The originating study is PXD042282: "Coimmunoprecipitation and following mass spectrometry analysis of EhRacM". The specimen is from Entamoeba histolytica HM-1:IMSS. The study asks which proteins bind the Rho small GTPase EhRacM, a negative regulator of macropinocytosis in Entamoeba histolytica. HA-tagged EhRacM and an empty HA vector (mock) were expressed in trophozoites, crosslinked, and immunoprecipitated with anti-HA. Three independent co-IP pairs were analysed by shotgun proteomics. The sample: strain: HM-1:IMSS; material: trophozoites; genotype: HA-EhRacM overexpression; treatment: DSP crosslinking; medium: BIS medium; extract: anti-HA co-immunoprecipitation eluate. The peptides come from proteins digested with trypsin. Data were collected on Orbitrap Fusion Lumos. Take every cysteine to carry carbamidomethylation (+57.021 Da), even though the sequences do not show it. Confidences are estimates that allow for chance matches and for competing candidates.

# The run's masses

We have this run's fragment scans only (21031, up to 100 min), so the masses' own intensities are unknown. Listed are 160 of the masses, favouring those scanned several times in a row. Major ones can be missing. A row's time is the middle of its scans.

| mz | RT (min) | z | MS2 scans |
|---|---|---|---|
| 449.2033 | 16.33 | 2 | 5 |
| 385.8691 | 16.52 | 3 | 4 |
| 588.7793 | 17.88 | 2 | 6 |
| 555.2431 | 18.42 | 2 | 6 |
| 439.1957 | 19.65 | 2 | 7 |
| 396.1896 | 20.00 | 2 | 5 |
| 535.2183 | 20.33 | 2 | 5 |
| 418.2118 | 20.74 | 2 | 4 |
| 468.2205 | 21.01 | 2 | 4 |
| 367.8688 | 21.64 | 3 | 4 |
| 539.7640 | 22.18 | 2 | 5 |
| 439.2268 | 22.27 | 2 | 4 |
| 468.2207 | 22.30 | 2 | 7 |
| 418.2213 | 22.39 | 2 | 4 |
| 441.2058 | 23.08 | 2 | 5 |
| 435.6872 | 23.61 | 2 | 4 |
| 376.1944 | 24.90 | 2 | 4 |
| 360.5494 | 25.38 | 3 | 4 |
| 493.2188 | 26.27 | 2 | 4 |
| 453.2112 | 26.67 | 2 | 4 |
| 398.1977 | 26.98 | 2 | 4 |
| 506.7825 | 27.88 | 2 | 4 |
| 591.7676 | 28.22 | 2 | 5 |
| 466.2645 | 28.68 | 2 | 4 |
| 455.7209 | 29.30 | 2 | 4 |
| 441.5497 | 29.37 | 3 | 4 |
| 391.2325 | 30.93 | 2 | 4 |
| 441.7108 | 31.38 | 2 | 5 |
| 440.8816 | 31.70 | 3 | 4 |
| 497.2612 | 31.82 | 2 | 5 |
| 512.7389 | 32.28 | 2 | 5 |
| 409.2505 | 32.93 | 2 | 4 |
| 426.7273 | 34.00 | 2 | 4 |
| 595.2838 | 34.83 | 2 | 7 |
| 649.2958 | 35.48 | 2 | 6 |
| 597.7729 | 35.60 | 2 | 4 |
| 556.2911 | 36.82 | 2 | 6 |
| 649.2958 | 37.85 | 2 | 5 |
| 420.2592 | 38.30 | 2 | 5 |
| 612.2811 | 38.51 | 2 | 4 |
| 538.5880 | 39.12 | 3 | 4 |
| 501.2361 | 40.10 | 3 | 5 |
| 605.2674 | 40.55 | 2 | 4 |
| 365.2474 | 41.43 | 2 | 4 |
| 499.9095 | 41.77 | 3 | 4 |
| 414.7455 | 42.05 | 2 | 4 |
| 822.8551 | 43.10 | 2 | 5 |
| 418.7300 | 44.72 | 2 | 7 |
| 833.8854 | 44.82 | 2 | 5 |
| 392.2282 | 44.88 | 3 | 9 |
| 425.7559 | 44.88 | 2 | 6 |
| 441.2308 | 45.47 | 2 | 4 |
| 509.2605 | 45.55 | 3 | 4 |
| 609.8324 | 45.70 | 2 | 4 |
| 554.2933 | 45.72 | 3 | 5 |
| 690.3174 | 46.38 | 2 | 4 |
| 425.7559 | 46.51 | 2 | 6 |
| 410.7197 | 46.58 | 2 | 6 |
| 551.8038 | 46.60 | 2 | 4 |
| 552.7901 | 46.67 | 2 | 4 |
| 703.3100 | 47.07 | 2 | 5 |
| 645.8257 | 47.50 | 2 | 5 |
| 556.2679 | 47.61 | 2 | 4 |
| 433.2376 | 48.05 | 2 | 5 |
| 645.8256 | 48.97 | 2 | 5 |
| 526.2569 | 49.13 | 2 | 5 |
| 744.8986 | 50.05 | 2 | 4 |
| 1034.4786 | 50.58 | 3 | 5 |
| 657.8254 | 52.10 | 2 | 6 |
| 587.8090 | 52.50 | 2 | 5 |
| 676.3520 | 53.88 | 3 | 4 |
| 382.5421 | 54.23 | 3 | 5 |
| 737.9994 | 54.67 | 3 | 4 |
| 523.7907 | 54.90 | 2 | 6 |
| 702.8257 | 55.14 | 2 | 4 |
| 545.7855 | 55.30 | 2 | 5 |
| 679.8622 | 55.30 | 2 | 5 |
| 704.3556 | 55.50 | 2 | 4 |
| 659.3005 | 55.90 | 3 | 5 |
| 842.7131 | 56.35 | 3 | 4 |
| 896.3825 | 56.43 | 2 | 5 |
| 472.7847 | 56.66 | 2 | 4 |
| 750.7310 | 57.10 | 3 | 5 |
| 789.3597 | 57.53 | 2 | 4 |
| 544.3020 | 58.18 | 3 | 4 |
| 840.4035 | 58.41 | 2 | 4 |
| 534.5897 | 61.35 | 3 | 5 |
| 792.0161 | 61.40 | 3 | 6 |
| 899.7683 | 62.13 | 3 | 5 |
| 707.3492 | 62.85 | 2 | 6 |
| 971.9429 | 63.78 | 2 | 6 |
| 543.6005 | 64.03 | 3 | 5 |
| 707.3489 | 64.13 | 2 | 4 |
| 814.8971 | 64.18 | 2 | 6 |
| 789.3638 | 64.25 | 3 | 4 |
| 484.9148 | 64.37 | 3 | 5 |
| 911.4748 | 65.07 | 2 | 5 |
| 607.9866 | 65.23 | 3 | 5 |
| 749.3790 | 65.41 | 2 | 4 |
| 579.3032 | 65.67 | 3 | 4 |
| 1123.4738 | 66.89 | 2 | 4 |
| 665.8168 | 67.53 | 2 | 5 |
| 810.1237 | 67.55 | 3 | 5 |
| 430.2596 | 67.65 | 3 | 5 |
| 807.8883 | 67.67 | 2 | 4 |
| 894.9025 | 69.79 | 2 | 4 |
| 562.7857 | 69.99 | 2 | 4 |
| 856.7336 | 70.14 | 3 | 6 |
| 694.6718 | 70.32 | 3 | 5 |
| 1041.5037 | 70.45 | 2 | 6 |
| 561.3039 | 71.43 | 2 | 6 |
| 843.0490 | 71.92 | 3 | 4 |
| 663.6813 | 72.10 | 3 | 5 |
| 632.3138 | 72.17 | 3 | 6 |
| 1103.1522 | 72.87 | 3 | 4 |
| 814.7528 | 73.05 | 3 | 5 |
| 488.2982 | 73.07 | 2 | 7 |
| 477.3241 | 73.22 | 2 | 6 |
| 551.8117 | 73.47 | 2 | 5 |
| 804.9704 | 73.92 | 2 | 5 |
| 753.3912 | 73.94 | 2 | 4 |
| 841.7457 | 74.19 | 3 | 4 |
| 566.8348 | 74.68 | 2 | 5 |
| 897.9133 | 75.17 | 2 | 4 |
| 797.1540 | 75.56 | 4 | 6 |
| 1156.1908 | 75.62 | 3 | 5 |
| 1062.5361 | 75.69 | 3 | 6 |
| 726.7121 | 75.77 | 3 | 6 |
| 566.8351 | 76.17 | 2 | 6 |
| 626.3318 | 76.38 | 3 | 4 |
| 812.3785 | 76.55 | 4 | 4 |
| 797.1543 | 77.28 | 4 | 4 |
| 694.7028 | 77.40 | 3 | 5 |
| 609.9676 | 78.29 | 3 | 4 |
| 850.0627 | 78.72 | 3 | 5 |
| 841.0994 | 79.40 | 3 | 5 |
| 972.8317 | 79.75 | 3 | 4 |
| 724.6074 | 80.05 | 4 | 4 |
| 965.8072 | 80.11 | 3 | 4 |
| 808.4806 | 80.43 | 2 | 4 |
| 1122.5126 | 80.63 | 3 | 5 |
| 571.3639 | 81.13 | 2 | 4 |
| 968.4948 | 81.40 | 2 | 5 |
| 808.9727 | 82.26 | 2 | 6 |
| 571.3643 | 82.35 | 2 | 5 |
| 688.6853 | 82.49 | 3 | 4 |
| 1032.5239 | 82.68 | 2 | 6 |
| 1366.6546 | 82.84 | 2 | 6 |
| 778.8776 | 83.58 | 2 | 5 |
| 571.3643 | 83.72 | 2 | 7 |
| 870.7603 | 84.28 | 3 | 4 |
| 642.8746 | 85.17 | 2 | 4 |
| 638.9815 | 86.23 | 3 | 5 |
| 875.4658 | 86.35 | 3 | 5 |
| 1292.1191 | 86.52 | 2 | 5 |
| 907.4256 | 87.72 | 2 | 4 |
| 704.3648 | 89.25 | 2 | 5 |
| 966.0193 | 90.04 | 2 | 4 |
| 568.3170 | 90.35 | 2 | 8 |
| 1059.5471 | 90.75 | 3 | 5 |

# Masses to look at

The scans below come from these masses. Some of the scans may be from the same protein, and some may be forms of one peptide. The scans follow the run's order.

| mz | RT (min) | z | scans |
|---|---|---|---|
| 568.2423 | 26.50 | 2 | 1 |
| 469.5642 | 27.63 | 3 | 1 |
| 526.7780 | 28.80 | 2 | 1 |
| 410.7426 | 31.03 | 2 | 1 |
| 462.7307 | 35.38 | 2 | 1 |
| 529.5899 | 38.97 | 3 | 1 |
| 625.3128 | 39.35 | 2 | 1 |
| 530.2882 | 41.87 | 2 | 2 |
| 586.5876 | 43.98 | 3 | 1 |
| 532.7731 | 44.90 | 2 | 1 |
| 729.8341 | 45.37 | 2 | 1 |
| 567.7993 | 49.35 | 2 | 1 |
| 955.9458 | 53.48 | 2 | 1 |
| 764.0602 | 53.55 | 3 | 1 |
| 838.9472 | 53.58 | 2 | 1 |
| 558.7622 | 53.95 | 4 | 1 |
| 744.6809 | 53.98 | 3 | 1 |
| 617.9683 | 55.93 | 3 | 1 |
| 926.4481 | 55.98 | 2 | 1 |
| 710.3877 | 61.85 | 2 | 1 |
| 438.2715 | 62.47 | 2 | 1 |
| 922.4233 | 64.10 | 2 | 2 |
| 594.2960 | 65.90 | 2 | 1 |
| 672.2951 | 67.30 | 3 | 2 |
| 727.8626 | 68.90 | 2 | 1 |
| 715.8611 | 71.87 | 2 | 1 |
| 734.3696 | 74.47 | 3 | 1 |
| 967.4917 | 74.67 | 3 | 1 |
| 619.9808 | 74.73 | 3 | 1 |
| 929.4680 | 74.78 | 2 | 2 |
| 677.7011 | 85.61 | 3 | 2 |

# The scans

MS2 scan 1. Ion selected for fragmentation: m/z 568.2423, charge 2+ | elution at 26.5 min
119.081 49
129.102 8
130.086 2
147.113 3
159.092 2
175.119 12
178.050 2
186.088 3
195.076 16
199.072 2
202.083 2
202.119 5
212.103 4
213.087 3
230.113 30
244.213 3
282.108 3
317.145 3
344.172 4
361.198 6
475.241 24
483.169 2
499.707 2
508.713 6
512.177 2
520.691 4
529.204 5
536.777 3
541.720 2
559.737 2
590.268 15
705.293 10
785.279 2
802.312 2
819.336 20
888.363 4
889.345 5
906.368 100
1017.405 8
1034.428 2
Peaks accounted for: 159.092 immonium W; 175.119 y1; 202.083 int. SN; 202.119 a2; 212.103 b2-H2O; 213.087 b2-NH3; 230.113 b2; 317.145 b3; 344.172 y2-NH3; 361.198 y2; 475.241 y3; 508.713 y8-H2O++; 590.268 y4; 705.293 y5; 802.312 y6-NH3; 819.336 y6; 888.363 y7-H2O; 889.345 y7-NH3; 906.368 y7; 1017.405 y8-NH3; 1034.428 y8
Rank 1: TQSNDDNWR (0.99)

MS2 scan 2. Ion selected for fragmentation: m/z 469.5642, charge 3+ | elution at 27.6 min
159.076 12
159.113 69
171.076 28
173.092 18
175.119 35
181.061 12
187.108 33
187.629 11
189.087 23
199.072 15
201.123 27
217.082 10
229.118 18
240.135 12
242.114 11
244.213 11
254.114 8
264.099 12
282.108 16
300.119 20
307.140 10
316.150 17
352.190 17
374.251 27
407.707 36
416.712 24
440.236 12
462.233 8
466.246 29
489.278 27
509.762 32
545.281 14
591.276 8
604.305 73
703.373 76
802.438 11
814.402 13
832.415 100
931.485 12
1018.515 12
Peaks accounted for: 159.076 int. AS; 159.113 int. SV-CO; 173.092 int. TA; 175.119 y1; 187.108 int. SV; 187.629 y3++; 189.087 a2; 199.072 b2-H2O; 201.123 int. VE-CO; 217.082 b2; 229.118 int. VE; 300.119 b3-H2O; 316.150 int. SVE; 352.190 y6++; 374.251 y3; 407.707 y7-H2O++; 416.712 y7++; 466.246 y8++; 489.278 y4; 509.762 y9++; 545.281 y10++; 604.305 y5; 703.373 y6; 814.402 y7-H2O; 832.415 y7; 931.485 y8; 1018.515 y9
Rank 1: ESTASVEVDDAKR (0.99)

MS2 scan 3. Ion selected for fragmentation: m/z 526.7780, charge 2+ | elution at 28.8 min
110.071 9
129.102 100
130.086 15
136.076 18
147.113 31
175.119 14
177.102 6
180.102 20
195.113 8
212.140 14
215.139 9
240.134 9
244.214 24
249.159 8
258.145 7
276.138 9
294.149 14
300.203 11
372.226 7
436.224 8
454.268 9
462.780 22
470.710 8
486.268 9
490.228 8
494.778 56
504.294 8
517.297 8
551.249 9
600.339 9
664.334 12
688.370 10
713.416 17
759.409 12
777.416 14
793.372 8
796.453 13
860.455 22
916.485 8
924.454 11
Peaks accounted for: 129.102 y1-H2O; 130.086 y1-NH3; 147.113 y1; 212.140 b2-CH4SO; 276.138 b2; 294.149 y2; 372.226 y4-CH4SO; 436.224 y4; 494.778 prec-CH4SO++; 551.249 y5; 600.339 y6-CH4SO; 664.334 y6; 688.370 b6; 713.416 y7-CH4SO; 759.409 b7; 777.416 y7; 860.455 y8-CH4SO; 924.454 y8
Rank 1: KM[Oxidation]LLDAAM[Oxidation]K (0.99)

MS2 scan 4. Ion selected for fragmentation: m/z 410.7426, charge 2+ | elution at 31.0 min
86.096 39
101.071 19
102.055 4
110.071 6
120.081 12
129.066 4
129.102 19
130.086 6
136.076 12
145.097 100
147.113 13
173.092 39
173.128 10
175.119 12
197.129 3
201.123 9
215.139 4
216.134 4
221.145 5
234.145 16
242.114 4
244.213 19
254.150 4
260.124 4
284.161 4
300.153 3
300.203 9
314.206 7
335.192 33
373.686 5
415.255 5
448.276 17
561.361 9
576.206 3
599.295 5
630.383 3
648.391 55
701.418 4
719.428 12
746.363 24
Peaks accounted for: 86.096 immonium L/I; 129.102 y1-H2O; 130.086 y1-NH3; 145.097 a2; 147.113 y1; 173.092 b2; 173.128 int. SL-CO; 197.129 int. IT-H2O; 201.123 int. SL; 215.139 int. IT; 216.134 y2-H2O; 234.145 y2; 242.114 b3-H2O; 260.124 b3; 314.206 int. SLI; 335.192 y3; 415.255 int. SLIT; 448.276 y4; 561.361 y5; 630.383 y6-H2O; 648.391 y6; 701.418 y7-H2O; 719.428 y7
Rank 1: TASLITSK (0.99)

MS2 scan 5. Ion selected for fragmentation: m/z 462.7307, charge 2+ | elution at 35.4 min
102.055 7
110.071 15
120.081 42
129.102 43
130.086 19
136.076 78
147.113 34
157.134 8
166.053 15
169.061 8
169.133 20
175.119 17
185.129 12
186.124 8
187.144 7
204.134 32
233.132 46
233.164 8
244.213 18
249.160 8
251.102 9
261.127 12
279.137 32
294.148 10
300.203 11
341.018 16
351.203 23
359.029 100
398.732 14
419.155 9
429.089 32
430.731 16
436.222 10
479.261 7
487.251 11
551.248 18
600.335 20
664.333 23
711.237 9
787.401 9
Compared with scan 3, this peptide measures about 128.09 Da lighter. Shared peaks include scan 3's y1, y2, y4, y5 and y6.
Peaks accounted for: 129.102 y1-H2O; 130.086 y1-NH3; 147.113 y1; 233.132 a2; 261.127 b2; 294.148 y2; 430.731 prec-CH4SO++; 436.222 y4; 487.251 y5-CH4SO; 551.248 y5; 600.335 y6-CH4SO; 664.333 y6
Rank 1: M[Oxidation]LLDAAM[Oxidation]K (0.99)

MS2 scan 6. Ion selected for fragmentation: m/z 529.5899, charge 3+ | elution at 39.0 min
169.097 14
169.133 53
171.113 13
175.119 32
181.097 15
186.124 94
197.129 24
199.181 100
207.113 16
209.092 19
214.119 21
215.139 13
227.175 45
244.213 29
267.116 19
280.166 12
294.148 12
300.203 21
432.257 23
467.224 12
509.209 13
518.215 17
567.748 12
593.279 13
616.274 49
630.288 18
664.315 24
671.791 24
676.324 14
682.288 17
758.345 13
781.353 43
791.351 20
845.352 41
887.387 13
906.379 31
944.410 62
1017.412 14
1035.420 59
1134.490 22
Peaks accounted for: 169.133 int. PV-CO; 197.129 int. PV; 199.181 a2; 227.175 b2; 432.257 y3; 509.209 y8-H2O++; 518.215 y8++; 567.748 y9++; 616.274 y10++; 671.791 y11-H2O++; 676.324 y5; 791.351 y6; 906.379 y7; 1017.412 y8-H2O; 1035.420 y8; 1134.490 y9
Rank 1: LLEPVEDDEDERK (0.99)
Likely interfering peptide: IGEQYYER [z=2] - 171.113 b2; 175.119 y1; 467.224 y3; 630.288 y4; 758.345 y5; 887.387 y6; 944.410 y7

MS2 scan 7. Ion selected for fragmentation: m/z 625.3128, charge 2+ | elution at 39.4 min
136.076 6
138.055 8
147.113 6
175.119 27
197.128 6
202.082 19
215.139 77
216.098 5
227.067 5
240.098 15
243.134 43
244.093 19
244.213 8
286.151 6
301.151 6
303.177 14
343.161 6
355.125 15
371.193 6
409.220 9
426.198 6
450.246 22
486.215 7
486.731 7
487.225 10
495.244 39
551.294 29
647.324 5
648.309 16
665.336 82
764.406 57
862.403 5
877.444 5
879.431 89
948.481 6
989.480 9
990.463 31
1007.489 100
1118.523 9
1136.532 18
Peaks accounted for: 175.119 y1; 215.139 a2; 216.098 int. NT; 243.134 b2; 244.093 int. QD; 286.151 y2-NH3; 303.177 y2; 343.161 int. QDV; 371.193 b3; 450.246 y3; 486.215 b4; 495.244 y8-H2O++; 551.294 y4; 647.324 y5-H2O; 648.309 y5-NH3; 665.336 y5; 764.406 y6; 862.403 y7-NH3; 879.431 y7; 989.480 y8-H2O; 990.463 y8-NH3; 1007.489 y8; 1118.523 y9-H2O; 1136.532 y9
Rank 1: LEQDVNTFQR (0.99)

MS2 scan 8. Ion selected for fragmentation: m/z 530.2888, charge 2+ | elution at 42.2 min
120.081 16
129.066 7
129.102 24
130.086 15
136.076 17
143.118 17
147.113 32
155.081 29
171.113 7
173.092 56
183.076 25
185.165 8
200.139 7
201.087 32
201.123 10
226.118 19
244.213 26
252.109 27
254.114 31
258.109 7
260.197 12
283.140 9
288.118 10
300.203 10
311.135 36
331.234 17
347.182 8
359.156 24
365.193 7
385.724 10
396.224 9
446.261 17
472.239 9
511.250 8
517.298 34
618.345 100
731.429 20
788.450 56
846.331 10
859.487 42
Peaks accounted for: 129.066 int. AG; 129.102 y1-H2O; 130.086 y1-NH3; 143.118 int. GL-CO; 147.113 y1; 171.113 int. GL; 173.092 a2; 183.076 b2-H2O; 201.087 b2; 254.114 b3-H2O; 258.109 int. ADA; 260.197 y2; 288.118 int. TAD; 311.135 b4-H2O; 331.234 y3; 359.156 int. TADA; 385.724 y8-H2O++; 446.261 y4; 517.298 y5; 618.345 y6; 731.429 y7; 788.450 y8; 859.487 y9
Rank 1: EAAGLTADAIK (0.99)

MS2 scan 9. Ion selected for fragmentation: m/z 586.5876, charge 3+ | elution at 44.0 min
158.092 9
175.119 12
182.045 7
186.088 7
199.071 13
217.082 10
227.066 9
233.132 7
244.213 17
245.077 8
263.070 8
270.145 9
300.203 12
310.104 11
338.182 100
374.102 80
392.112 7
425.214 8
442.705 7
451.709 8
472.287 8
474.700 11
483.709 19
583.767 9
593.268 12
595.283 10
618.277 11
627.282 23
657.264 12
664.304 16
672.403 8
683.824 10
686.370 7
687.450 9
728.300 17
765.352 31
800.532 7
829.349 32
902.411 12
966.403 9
Peaks accounted for: 158.092 y1-NH3; 175.119 y1; 217.082 a2; 227.066 b2-H2O; 245.077 b2; 263.070 int. DM[Oxidation]; 338.182 y2; 374.102 b3-H2O; 392.112 b3; 425.214 int. SSLH; 451.709 y8-CH4SO++; 474.700 y8-H2O++; 483.709 y8++; 583.767 y10++; 593.268 y5-CH4SO; 595.283 y11-CH4SO++; 618.277 y11-H2O++; 627.282 y11++; 657.264 y5; 664.304 y6-CH4SO; 683.824 y12++; 728.300 y6; 765.352 y7-CH4SO; 829.349 y7; 902.411 y8-CH4SO; 966.403 y8
Rank 1: EDM[Oxidation]LSSLHTAGM[Oxidation]DYR (0.99)

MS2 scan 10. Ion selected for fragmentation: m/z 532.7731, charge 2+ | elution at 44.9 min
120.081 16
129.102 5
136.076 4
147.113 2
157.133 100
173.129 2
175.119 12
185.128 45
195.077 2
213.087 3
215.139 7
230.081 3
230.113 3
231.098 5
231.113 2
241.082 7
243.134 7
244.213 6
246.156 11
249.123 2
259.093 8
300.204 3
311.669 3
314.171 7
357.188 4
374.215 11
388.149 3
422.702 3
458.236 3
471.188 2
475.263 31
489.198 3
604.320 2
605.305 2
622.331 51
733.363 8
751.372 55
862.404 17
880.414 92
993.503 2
Peaks accounted for: 120.081 immonium F; 157.133 a2; 175.119 y1; 185.128 b2; 215.139 int. LE-CO; 230.113 int. TQ; 231.098 int. EE-CO; 231.113 int. FT-H2O; 241.082 int. EE-H2O; 243.134 int. LE; 246.156 y2; 249.123 int. FT; 259.093 int. EE; 311.669 y5++; 314.171 b3; 357.188 y3-NH3; 374.215 y3; 458.236 y4-NH3; 475.263 y4; 604.320 y5-H2O; 605.305 y5-NH3; 622.331 y5; 733.363 y6-H2O; 751.372 y6; 862.404 y7-H2O; 880.414 y7; 993.503 y8
Rank 1: ALEEFTQAR (0.99)

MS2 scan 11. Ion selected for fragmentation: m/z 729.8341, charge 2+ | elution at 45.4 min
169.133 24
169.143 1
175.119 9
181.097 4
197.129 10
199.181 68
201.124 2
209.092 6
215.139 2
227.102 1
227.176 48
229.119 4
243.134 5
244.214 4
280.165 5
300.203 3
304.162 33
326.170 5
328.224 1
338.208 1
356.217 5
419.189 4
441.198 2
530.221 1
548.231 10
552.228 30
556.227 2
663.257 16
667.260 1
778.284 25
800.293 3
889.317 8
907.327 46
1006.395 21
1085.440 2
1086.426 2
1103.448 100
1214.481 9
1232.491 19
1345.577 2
Compared with scan 6, this peptide measures about 128.09 Da lighter. Shared peaks include that scan's b2. Shifted by that mass: that scan's y3 to 304.162 (y2 here), y5 to 548.231 (y4 here), y6 to 663.257 (y5 here), y7 to 778.284 (y6 here), y8 to 907.327 (y7 here).
Peaks accounted for: 169.133 int. PV-CO; 175.119 y1; 197.129 int. PV; 199.181 a2; 201.124 int. VE-CO; 209.092 int. EP-H2O; 215.139 int. LE-CO; 227.102 int. EP; 227.176 b2; 229.119 int. VE; 243.134 int. LE; 304.162 y2; 326.170 int. EPV; 328.224 a3; 338.208 b3-H2O; 356.217 b3; 419.189 y3; 441.198 int. PVED; 530.221 y4-H2O; 548.231 y4; 552.228 y9++; 556.227 int. PVEDD; 663.257 y5; 778.284 y6; 889.317 y7-H2O; 907.327 y7; 1006.395 y8; 1085.440 y9-H2O; 1086.426 y9-NH3; 1103.448 y9; 1214.481 y10-H2O; 1232.491 y10; 1345.577 y11
Rank 1: LLEPVEDDEDER (0.99)

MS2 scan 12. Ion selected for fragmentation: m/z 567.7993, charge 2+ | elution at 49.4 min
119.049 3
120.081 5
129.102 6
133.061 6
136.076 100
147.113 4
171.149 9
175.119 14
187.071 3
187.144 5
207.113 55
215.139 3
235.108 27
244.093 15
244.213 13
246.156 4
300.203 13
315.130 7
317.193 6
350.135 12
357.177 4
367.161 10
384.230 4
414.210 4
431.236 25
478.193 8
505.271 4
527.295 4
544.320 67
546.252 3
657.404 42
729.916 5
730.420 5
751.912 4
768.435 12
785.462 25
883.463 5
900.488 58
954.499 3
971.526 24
Peaks accounted for: 136.076 immonium Y; 175.119 y1; 187.071 int. AD; 207.113 a2; 235.108 b2; 244.093 int. DQ; 246.156 y2; 315.130 int. ADQ; 317.193 y3; 350.135 b3; 357.177 int. DQI; 414.210 y4-NH3; 431.236 y4; 478.193 b4; 527.295 y5-NH3; 544.320 y5; 657.404 y6; 768.435 y7-NH3; 785.462 y7; 883.463 y8-NH3; 900.488 y8; 954.499 y9-NH3; 971.526 y9
Rank 1: YADQILNAAR (0.99)

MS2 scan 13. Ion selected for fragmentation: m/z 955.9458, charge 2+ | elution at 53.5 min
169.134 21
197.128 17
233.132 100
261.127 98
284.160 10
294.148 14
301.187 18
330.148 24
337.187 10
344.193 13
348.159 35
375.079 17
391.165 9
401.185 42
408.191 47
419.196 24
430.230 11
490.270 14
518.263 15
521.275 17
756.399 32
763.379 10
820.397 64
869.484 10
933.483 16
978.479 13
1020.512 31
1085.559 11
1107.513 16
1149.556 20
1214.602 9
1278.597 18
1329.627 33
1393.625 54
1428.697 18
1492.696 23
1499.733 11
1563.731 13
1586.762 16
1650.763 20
Peaks accounted for: 197.128 b2-CH4SO; 233.132 a2; 261.127 b2; 284.160 b3-CH4SO; 294.148 y2; 330.148 b3-H2O; 344.193 y3-CH4SO; 348.159 b3; 391.165 y3-NH3; 401.185 b4-H2O; 408.191 y3; 419.196 b4; 490.270 a5; 518.263 b5; 521.275 y4; 756.399 y7-CH4SO; 763.379 y6; 820.397 y7; 869.484 y8-CH4SO; 933.483 y8; 1020.512 y9; 1085.559 y10-CH4SO; 1149.556 y10; 1214.602 y11-CH4SO; 1278.597 y11; 1329.627 y12-CH4SO; 1393.625 y12; 1428.697 y13-CH4SO; 1492.696 y13; 1499.733 y14-CH4SO; 1563.731 y14; 1586.762 y15-CH4SO; 1650.763 y15
Rank 1: M[Oxidation]LSAVDEESIGNQINM[Oxidation]K (0.99)

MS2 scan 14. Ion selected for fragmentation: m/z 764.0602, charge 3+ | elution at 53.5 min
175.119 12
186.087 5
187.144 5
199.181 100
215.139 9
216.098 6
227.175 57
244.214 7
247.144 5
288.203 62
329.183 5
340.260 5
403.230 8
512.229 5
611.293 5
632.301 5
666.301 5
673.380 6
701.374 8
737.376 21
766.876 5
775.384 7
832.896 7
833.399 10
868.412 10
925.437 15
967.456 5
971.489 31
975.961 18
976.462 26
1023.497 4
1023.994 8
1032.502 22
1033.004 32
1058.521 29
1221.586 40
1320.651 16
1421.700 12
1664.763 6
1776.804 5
Peaks accounted for: 175.119 y1; 186.087 int. NA; 187.144 int. LT-CO; 199.181 a2; 215.139 int. LT; 216.098 int. TN; 227.175 b2; 288.203 y2; 329.183 int. LTN; 340.260 b3; 403.230 y3; 611.293 y10++; 632.301 y5; 766.876 y13-NH3++; 775.384 y13++; 832.896 y14++; 833.399 y14++ 13C; 868.412 y15++; 925.437 y16++; 967.456 y17-NH3++; 971.489 y8; 975.961 y17++; 976.462 y17++ 13C; 1023.497 y18-H2O++; 1023.994 y18-NH3++; 1032.502 y18++; 1033.004 y18++ 13C; 1058.521 y9; 1221.586 y10; 1320.651 y11; 1421.700 y12
Rank 1: IILTNADQTVYSPNKNDDIR (0.99)

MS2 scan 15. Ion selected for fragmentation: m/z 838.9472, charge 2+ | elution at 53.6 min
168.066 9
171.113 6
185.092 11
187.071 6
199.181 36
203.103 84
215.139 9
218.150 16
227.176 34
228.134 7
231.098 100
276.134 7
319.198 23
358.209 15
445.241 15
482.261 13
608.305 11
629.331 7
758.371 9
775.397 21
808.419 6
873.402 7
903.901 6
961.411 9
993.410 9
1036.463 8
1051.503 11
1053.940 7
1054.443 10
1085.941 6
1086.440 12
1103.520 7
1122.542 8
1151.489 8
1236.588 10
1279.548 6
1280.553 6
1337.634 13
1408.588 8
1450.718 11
Against scan 14, this peptide measures about 613.28 Da lighter. Recurring here: that scan's b2. Moved by the same mass: that scan's y8 to 358.209 (y3 here), y9 to 445.241 (y4 here), y10 to 608.305 (y5 here), y12 to 808.419 (y7 here).
Peaks accounted for: 199.181 a2; 227.176 b2; 358.209 y3; 445.241 y4; 608.305 y5; 808.419 y7; 1051.503 y9; 1122.542 y10; 1236.588 y11; 1337.634 y12; 1450.718 y13
Rank 1: IILTNADQTVYSPNK (0.99)

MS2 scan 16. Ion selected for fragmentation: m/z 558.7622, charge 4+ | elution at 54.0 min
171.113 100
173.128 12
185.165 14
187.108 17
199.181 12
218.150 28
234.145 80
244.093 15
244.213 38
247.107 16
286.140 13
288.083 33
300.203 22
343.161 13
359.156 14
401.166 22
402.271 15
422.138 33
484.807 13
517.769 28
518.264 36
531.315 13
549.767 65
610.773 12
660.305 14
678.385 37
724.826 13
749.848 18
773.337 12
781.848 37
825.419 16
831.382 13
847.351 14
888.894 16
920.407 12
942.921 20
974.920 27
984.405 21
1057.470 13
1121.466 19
Peaks accounted for: 171.113 b2; 234.145 y2; 286.140 int. LGD; 288.083 int. GDD; 343.161 int. VNE; 401.166 int. LGDD; 610.773 y10++; 660.305 y11++; 724.826 y12++; 749.848 y13-CH4SO++; 773.337 y13-NH3++; 781.848 y13++; 831.382 y14++; 847.351 y7; 888.894 y15++; 920.407 y8-CH4SO; 942.921 y17-CH4SO++; 974.920 y17++; 984.405 y8; 1057.470 y9-CH4SO; 1121.466 y9
Rank 1: AVLGDDVNEVVHHSM[Oxidation]YTDSK (0.99)
Likely interfering peptide: QYM[Oxidation]FEALAK [z=2] - 218.150 y2; 402.271 y4; 531.315 y5; 678.385 y6; 825.419 y7

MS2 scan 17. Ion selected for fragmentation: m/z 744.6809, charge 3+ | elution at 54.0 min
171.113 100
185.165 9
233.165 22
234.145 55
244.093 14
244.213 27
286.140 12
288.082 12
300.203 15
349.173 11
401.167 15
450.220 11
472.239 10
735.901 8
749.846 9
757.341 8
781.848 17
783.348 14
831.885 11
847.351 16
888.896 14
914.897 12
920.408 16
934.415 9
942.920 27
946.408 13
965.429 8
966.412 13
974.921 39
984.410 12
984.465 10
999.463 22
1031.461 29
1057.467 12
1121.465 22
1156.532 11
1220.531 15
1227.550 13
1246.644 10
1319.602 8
Same neutral mass as scan 16, at another charge and at about the same time. Shared peaks include that scan's b2, y2, y7, y8, y9, y13++, y15++ and y17++.
Peaks accounted for: 171.113 b2; 234.145 y2; 244.093 int. NE; 286.140 int. LGD; 288.082 int. GDD; 349.173 y3; 401.167 int. LGDD; 450.220 y4; 749.846 y13-CH4SO++; 781.848 y13++; 783.348 y7-CH4SO; 847.351 y7; 888.896 y15++; 920.408 y8-CH4SO; 942.920 y17-CH4SO++; 946.408 y16++; 974.921 y17++; 984.410 y8; 999.463 y18-CH4SO++; 1031.461 y18++; 1057.467 y9-CH4SO; 1121.465 y9; 1156.532 y10-CH4SO; 1220.531 y10; 1319.602 y11
Rank 1: AVLGDDVNEVVHHSM[Oxidation]YTDSK (0.99)

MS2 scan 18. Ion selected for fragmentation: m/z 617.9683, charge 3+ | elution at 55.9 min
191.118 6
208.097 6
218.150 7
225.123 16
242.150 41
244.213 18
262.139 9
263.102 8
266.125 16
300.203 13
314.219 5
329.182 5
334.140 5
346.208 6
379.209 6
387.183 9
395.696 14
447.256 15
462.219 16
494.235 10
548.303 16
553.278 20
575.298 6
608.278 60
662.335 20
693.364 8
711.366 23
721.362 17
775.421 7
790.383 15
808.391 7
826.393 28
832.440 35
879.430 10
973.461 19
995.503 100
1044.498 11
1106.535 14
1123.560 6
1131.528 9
Peaks accounted for: 218.150 y2; 263.102 int. FD; 266.125 b2; 329.182 y3-NH3; 334.140 int. AFD; 346.208 y3; 379.209 b3; 395.696 b7-H2O++; 447.256 y4; 494.235 b4; 548.303 y5; 608.278 b5; 693.364 a6; 711.366 y6; 721.362 b6; 790.383 b7-H2O; 808.391 b7; 826.393 y7; 879.430 b8; 973.461 y8; 1044.498 y9; 1131.528 y10
Rank 1: HQLDNISAFDYTTQAK (0.99)
Likely interfering peptide: IQYGLSIAEDK [z=2] - 242.150 b2; 262.139 y2; 462.219 y4; 662.335 y6; 775.421 y7; 832.440 y8; 995.503 y9; 1123.560 y10

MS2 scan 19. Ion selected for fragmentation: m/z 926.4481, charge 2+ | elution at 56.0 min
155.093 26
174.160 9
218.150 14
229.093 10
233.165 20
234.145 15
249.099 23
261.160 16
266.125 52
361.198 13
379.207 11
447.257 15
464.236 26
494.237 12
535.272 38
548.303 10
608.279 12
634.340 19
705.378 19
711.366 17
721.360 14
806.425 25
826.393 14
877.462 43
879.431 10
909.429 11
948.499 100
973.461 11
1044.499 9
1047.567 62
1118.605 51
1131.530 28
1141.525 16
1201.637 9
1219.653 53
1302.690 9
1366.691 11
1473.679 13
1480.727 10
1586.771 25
The same neutral mass as scan 18, at another charge and at about the same time. The peaks in common include that scan's y2, y4, y5, y6, y7, y8, y9 and y10.
Peaks accounted for: 218.150 y2; 249.099 b2-NH3; 266.125 b2; 361.198 b3-H2O; 379.207 b3; 447.257 y4; 494.237 b4; 548.303 y5; 608.279 b5; 711.366 y6; 721.360 b6; 826.393 y7; 879.431 b8; 973.461 y8; 1044.499 y9; 1131.530 y10; 1141.525 b10; 1473.679 y13; 1586.771 y14
Rank 1: HQLDNISAFDYTTQAK (0.99)

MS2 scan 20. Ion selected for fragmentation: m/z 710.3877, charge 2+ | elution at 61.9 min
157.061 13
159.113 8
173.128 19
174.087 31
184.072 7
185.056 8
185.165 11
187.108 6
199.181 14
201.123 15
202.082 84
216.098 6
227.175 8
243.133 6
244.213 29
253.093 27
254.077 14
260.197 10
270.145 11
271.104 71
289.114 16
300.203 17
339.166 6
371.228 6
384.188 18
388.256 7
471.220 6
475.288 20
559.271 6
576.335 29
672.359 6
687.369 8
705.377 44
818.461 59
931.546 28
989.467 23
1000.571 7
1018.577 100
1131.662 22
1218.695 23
Peaks accounted for: 173.128 int. SI-CO; 174.087 a2; 184.072 b2-H2O; 185.056 b2-NH3; 199.181 int. LL-CO; 201.123 int. SI; 202.082 b2; 216.098 int. SQ; 227.175 int. LL; 243.133 int. LE; 260.197 y2; 271.104 b3-H2O; 289.114 b3; 371.228 y3-NH3; 384.188 b4-H2O; 388.256 y3; 471.220 b5-H2O; 475.288 y4; 576.335 y5; 687.369 y6-H2O; 705.377 y6; 818.461 y7; 931.546 y8; 1000.571 y9-H2O; 1018.577 y9; 1131.662 y10; 1218.695 y11
Rank 1: NSSISLLETSQLK (0.99)

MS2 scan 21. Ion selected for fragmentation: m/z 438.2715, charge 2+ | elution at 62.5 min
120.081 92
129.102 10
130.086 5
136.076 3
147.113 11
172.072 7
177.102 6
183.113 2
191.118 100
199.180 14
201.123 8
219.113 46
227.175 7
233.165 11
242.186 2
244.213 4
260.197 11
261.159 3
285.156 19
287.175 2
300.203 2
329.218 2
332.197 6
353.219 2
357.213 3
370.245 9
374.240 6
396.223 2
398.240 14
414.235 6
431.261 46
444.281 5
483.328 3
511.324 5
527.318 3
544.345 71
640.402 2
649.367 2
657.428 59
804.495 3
Peaks accounted for: 120.081 immonium F; 129.102 y1-H2O; 130.086 y1-NH3; 147.113 y1; 172.072 int. GN; 191.118 a2; 199.180 int. II-CO; 219.113 b2; 227.175 int. II; 233.165 int. FI-CO; 242.186 y2-H2O; 260.197 y2; 261.159 int. FI; 285.156 int. IGN; 329.218 y6++; 332.197 b3; 357.213 y3-NH3; 374.240 y3; 398.240 int. IIGN; 414.235 y4-NH3; 431.261 y4; 527.318 y5-NH3; 544.345 y5; 640.402 y6-NH3; 657.428 y6; 804.495 y7
Rank 1: AFIIGNLK (0.99)

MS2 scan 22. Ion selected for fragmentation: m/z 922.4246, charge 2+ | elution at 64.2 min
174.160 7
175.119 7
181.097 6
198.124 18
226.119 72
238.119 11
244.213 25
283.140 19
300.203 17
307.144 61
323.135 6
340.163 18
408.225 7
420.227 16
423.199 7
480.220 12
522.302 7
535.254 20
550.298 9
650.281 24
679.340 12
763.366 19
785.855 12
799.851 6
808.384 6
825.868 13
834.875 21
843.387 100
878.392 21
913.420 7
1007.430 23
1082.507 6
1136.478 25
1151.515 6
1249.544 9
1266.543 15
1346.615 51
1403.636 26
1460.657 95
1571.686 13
Peaks accounted for: 198.124 int. PQ-CO; 226.119 int. PQ; 238.119 b3-H2O; 283.140 int. PQG; 307.144 y2; 340.163 int. PQGG; 420.227 y3; 423.199 b5-H2O; 480.220 b6-H2O; 535.254 y4; 550.298 int. PQGGPL; 650.281 y5; 763.366 y6; 785.855 y14-H2O++; 834.875 y15-NH3++; 843.387 y15++; 878.392 y7; 913.420 prec-H2O++; 1007.430 y8; 1136.478 y9; 1346.615 y11; 1403.636 y12; 1460.657 y13; 1571.686 y14-NH3
Rank 1: GTPQGGPLEEDIDDICK (0.99)

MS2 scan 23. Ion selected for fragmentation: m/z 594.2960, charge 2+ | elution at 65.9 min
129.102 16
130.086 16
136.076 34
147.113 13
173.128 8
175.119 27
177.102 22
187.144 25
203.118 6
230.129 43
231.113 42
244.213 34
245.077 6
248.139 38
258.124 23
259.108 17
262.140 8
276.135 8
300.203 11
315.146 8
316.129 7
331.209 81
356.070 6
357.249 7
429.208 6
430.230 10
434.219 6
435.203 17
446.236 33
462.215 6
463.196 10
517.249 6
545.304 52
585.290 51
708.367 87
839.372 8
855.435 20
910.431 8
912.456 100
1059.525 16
Peaks accounted for: 136.076 immonium Y; 175.119 y1; 248.139 a2; 258.124 b2-H2O; 259.108 b2-NH3; 276.135 b2; 315.146 b3-H2O; 316.129 b3-NH3; 331.209 y3; 429.208 y4-NH3; 446.236 y4; 462.215 b4-H2O; 463.196 b4-NH3; 545.304 y5; 585.290 prec-H2O++; 708.367 y6; 839.372 b7-H2O; 855.435 y7; 912.456 y8; 1059.525 y9
Rank 1: QFGFYVDGVR (0.99)

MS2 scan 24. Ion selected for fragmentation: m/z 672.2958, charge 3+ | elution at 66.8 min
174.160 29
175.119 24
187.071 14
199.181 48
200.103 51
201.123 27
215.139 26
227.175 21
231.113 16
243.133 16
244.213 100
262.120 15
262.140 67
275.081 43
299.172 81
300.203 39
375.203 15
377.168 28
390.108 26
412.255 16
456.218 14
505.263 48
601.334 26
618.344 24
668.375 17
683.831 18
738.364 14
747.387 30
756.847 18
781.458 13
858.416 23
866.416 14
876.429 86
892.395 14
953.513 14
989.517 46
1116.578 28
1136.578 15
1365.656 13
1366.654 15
Peaks accounted for: 262.140 y2; 275.081 b2; 375.203 int. NFI; 377.168 y3; 390.108 b3; 505.263 y4; 618.344 y5; 747.387 y6; 756.847 y12++; 858.416 y7-H2O; 876.429 y7; 989.517 y8; 1136.578 y9; 1365.656 y11; 1366.654 y11 13C
Rank 1: NCDLM[Oxidation]DNFIEEIKDDK (0.99)

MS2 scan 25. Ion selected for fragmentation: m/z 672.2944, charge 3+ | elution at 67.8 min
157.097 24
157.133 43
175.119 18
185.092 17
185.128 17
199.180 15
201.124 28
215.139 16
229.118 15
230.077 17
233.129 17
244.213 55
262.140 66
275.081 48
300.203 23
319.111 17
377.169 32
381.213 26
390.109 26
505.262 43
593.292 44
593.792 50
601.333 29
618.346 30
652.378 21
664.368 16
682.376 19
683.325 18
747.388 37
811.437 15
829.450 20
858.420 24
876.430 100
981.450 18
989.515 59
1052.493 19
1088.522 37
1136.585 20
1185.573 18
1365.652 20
The same precursor as scan 24. Recurring here: scan 24's y3, y4, y5, y6, y7, y8, y9 and y11.
Peaks accounted for: 201.124 int. DL-CO; 229.118 int. DL; 230.077 int. DN; 262.140 y2; 275.081 b2; 377.169 y3; 390.109 b3; 505.262 y4; 618.346 y5; 683.325 y11++; 747.388 y6; 858.420 y7-H2O; 876.430 y7; 989.515 y8; 1136.585 y9; 1365.652 y11
Rank 1: NCDLM[Oxidation]DNFIEEIKDDK (0.99)

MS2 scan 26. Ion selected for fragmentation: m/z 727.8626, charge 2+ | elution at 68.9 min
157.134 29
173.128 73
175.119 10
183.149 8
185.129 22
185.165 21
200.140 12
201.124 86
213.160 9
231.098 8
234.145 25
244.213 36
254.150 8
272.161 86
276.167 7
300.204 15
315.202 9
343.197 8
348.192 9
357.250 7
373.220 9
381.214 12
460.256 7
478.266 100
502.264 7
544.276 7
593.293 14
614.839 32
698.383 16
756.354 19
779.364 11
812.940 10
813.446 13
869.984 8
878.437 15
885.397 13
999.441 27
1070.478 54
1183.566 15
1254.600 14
Peaks accounted for: 157.134 int. LA-CO; 173.128 a2; 185.129 int. LA; 201.124 b2; 234.145 y2; 254.150 b3-H2O; 272.161 b3; 381.214 y3; 460.256 y4-H2O; 478.266 y4; 593.293 y5; 756.354 y6; 885.397 y7; 999.441 y8; 1070.478 y9; 1183.566 y10; 1254.600 y11
Rank 1: SLAIANEYDPFSK (0.99)

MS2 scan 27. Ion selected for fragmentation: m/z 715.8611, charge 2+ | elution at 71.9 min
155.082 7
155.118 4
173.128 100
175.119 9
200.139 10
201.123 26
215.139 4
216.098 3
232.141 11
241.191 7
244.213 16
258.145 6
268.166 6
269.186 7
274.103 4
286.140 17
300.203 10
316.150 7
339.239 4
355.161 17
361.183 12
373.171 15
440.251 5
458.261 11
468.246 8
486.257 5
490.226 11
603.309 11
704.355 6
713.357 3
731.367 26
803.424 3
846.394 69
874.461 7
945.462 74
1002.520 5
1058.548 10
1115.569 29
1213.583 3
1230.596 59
Peaks accounted for: 173.128 a2; 175.119 y1; 201.123 b2; 232.141 y2; 286.140 int. IDG; 316.150 b3; 355.161 b4-H2O; 361.183 y3; 373.171 b4; 458.261 a5; 468.246 b5-H2O; 486.257 b5; 490.226 y4; 603.309 y5; 713.357 y6-H2O; 731.367 y6; 846.394 y7; 945.462 y8; 1058.548 y9; 1115.569 y10; 1230.596 y11
Rank 1: SIDGLVDQLEEGR (0.99)

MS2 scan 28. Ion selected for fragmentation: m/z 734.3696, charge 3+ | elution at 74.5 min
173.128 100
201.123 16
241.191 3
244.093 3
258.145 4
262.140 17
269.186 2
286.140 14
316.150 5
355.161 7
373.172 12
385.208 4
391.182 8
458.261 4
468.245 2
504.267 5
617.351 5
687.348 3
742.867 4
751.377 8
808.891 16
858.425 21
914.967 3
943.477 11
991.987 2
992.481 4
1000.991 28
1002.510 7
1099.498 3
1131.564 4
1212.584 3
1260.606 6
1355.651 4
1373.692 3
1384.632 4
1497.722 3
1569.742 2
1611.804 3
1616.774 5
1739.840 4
Relative to scan 27, the neutral mass is about 770.38 Da heavier. The peaks in common include that scan's b2, b3 and b4. Moved by the same mass: scan 27's y3 to 1131.564 (y10 here), y4 to 1260.606 (y11 here), y5 to 1373.692 (y12 here), y7 to 1616.774 (y14 here).
Peaks accounted for: 173.128 a2; 201.123 b2; 244.093 int. DQ; 262.140 y2; 286.140 int. IDG; 316.150 b3; 355.161 b4-H2O; 373.172 b4; 385.208 int. DGLV; 391.182 y3; 468.245 b5-H2O; 504.267 y4; 617.351 y5; 687.348 y12++; 742.867 y13-NH3++; 751.377 y13++; 808.891 y14++; 858.425 y15++; 914.967 y16++; 943.477 y17++; 991.987 y18-H2O++; 992.481 y18-NH3++; 1000.991 y18++; 1131.564 y10; 1260.606 y11; 1373.692 y12; 1616.774 y14
Rank 1: SIDGLVDQLEEGRGDIIEDK (0.99)

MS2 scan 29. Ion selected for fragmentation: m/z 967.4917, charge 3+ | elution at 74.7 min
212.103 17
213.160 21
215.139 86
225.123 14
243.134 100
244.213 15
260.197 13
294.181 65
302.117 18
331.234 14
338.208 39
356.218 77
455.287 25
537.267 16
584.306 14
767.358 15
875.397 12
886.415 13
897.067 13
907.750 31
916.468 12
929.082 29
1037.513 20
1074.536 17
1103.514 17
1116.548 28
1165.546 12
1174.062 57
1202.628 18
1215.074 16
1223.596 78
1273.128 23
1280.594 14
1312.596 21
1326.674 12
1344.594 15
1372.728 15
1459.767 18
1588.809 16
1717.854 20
Peaks accounted for: 213.160 int. LV; 215.139 a2; 225.123 b2-H2O; 243.134 b2; 260.197 y2; 331.234 y3; 338.208 b3-H2O; 356.218 b3; 455.287 b4; 1037.513 y18++; 1074.536 y9; 1116.548 y20++; 1165.546 y21-NH3++; 1174.062 y21++; 1202.628 y10; 1215.074 y22-NH3++; 1223.596 y22++; 1273.128 y23++; 1372.728 y12; 1459.767 y13; 1588.809 y14; 1717.854 y15
Rank 1: EILVVDSANELEESGIKEELNEEALK (0.99)

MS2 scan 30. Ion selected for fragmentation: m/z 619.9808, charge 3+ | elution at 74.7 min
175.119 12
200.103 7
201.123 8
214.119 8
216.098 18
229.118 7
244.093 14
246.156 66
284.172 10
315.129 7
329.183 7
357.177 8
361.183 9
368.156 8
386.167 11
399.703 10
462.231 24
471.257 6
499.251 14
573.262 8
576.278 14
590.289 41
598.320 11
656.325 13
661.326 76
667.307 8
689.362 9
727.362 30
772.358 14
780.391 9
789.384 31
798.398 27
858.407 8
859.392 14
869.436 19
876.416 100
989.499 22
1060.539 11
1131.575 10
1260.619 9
Peaks accounted for: 175.119 y1; 200.103 int. QA; 201.123 int. IS; 214.119 b3; 216.098 int. SQ; 229.118 int. DI; 244.093 int. AGD; 246.156 y2; 315.129 int. AAGD; 329.183 int. ISQ; 357.177 int. AGDI; 361.183 y3; 368.156 b5-H2O; 386.167 b5; 462.231 y4; 471.257 a6; 499.251 b6; 573.262 y5-NH3; 590.289 y5; 598.320 b7; 661.326 y6; 727.362 b8; 772.358 y7-NH3; 780.391 b9-H2O; 789.384 y7; 798.398 b9; 858.407 y8-H2O; 859.392 y8-NH3; 869.436 b10; 876.416 y8; 989.499 y9; 1060.539 y10; 1131.575 y11; 1260.619 y12
Rank 1: AAAGDIVEAAISQAQTDAR (0.99)

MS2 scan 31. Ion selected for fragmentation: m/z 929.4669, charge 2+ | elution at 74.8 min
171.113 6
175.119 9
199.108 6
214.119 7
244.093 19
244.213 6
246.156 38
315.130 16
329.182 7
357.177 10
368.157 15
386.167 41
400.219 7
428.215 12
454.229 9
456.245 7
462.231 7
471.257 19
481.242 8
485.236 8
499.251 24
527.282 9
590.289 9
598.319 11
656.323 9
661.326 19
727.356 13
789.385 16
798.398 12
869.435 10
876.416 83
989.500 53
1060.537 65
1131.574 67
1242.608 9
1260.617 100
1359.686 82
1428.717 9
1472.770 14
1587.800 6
The same neutral mass as scan 30, at another charge and at about the same time. The peaks in common include scan 30's y5, y6, y7, y8, y9, y10, y11 and y12.
Peaks accounted for: 175.119 y1; 214.119 b3; 244.093 int. AGD; 246.156 y2; 315.130 int. AAGD; 329.182 int. ISQ; 357.177 int. AGDI; 368.157 b5-H2O; 386.167 b5; 400.219 int. AISQ; 462.231 y4; 471.257 a6; 481.242 b6-H2O; 499.251 b6; 590.289 y5; 598.319 b7; 661.326 y6; 727.356 b8; 789.385 y7; 798.398 b9; 869.435 b10; 876.416 y8; 989.500 y9; 1060.537 y10; 1131.574 y11; 1242.608 y12-H2O; 1260.617 y12; 1359.686 y13; 1472.770 y14; 1587.800 y15
Rank 1: AAAGDIVEAAISQAQTDAR (0.99)

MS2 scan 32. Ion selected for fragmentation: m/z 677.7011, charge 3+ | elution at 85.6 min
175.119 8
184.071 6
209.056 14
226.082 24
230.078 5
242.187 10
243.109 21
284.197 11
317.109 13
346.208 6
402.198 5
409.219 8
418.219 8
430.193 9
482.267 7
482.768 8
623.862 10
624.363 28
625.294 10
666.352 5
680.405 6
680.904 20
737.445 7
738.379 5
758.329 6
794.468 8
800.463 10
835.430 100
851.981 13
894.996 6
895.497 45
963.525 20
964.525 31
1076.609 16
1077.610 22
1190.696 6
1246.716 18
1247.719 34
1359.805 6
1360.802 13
Peaks accounted for: 175.119 y1; 226.082 b2-NH3; 230.078 int. DN; 242.187 int. LK; 243.109 b2; 284.197 int. LLG; 317.109 int. SDN; 409.219 y3; 418.219 y7++; 430.193 int. SDNL; 482.267 y8++; 482.768 y8++ 13C; 623.862 y11++; 625.294 y5; 680.405 y12++; 738.379 y6; 835.430 y7; 894.996 y16++; 963.525 y8; 1076.609 y9; 1246.716 y11; 1359.805 y12
Rank 1: NQSDNLLGLLKPLSESFR (0.99)

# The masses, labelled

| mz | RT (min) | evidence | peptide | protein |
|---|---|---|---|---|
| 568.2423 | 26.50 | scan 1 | TQSNDDNWR | Filopodin, putative (C4M9P2) |
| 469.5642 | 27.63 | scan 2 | ESTASVEVDDAKR | Filopodin, putative (C4M9P2) |
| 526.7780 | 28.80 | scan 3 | KM[Oxidation]LLDAAM[Oxidation]K | Filopodin, putative (C4M9P2) |
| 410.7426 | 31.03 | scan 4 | TASLITSK | Filopodin, putative (C4M9P2) |
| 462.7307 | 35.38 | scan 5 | M[Oxidation]LLDAAM[Oxidation]K | Filopodin, putative (C4M9P2) |
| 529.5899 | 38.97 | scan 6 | LLEPVEDDEDERK | Filopodin, putative (C4M9P2) |
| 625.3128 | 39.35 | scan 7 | LEQDVNTFQR | Filopodin, putative (C4M9P2) |
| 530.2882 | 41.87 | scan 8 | EAAGLTADAIK | Filopodin, putative (C4M9P2) |
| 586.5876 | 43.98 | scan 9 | EDM[Oxidation]LSSLHTAGM[Oxidation]DYR | Filopodin, putative (C4M9P2) |
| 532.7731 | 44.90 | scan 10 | ALEEFTQAR | Filopodin, putative (C4M9P2) |
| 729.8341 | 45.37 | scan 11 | LLEPVEDDEDER | Filopodin, putative (C4M9P2) |
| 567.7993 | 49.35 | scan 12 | YADQILNAAR | Filopodin, putative (C4M9P2) |
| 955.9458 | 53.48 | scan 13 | M[Oxidation]LSAVDEESIGNQINM[Oxidation]K | Filopodin, putative (C4M9P2) |
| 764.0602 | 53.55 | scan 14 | IILTNADQTVYSPNKNDDIR | Filopodin, putative (C4M9P2) |
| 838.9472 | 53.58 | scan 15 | IILTNADQTVYSPNK | Filopodin, putative (C4M9P2) |
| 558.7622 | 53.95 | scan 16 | AVLGDDVNEVVHHSM[Oxidation]YTDSK | Filopodin, putative (C4M9P2) |
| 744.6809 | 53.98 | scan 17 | AVLGDDVNEVVHHSM[Oxidation]YTDSK | Filopodin, putative (C4M9P2) |
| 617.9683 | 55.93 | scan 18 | HQLDNISAFDYTTQAK | Filopodin, putative (C4M9P2) |
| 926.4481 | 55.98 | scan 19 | HQLDNISAFDYTTQAK | Filopodin, putative (C4M9P2) |
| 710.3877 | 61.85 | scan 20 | NSSISLLETSQLK | Filopodin, putative (C4M9P2) |
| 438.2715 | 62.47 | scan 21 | AFIIGNLK | Filopodin, putative (C4M9P2) |
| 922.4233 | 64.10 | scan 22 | GTPQGGPLEEDIDDICK | Filopodin, putative (C4M9P2) |
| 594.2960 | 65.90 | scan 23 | QFGFYVDGVR | Filopodin, putative (C4M9P2) |
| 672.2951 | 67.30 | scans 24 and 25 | NCDLM[Oxidation]DNFIEEIKDDK | Filopodin, putative (C4M9P2) |
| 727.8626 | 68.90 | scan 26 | SLAIANEYDPFSK | Filopodin, putative (C4M9P2) |
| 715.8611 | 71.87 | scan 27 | SIDGLVDQLEEGR | Filopodin, putative (C4M9P2) |
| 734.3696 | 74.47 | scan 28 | SIDGLVDQLEEGRGDIIEDK | Filopodin, putative (C4M9P2) |
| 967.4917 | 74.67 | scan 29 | EILVVDSANELEESGIKEELNEEALK | Filopodin, putative (C4M9P2) |
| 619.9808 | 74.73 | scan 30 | AAAGDIVEAAISQAQTDAR | Filopodin, putative (C4M9P2) |
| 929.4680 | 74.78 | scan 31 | AAAGDIVEAAISQAQTDAR | Filopodin, putative (C4M9P2) |
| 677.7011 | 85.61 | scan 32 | NQSDNLLGLLKPLSESFR | Filopodin, putative (C4M9P2) |

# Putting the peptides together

- Scans 1, 2, 3, 4, 5, 6, 7, 8, 9, 10, 11, 12, 13, 14, 15, 16, 17, 18, 19, 20, 21, 22, 23, 24, 25, 26, 27, 28, 29, 30, 31 and 32: 28 peptides of Filopodin, putative (EHI_080740, C4M9P2). These scans cover residues 440-448, 453-470, 482-491, 591-609, 640-685, 737-757, 765-815, 840-870, 875-907, 917-941, 950-1000, 1029-1037 and 1045-1061 of its 1356 residues.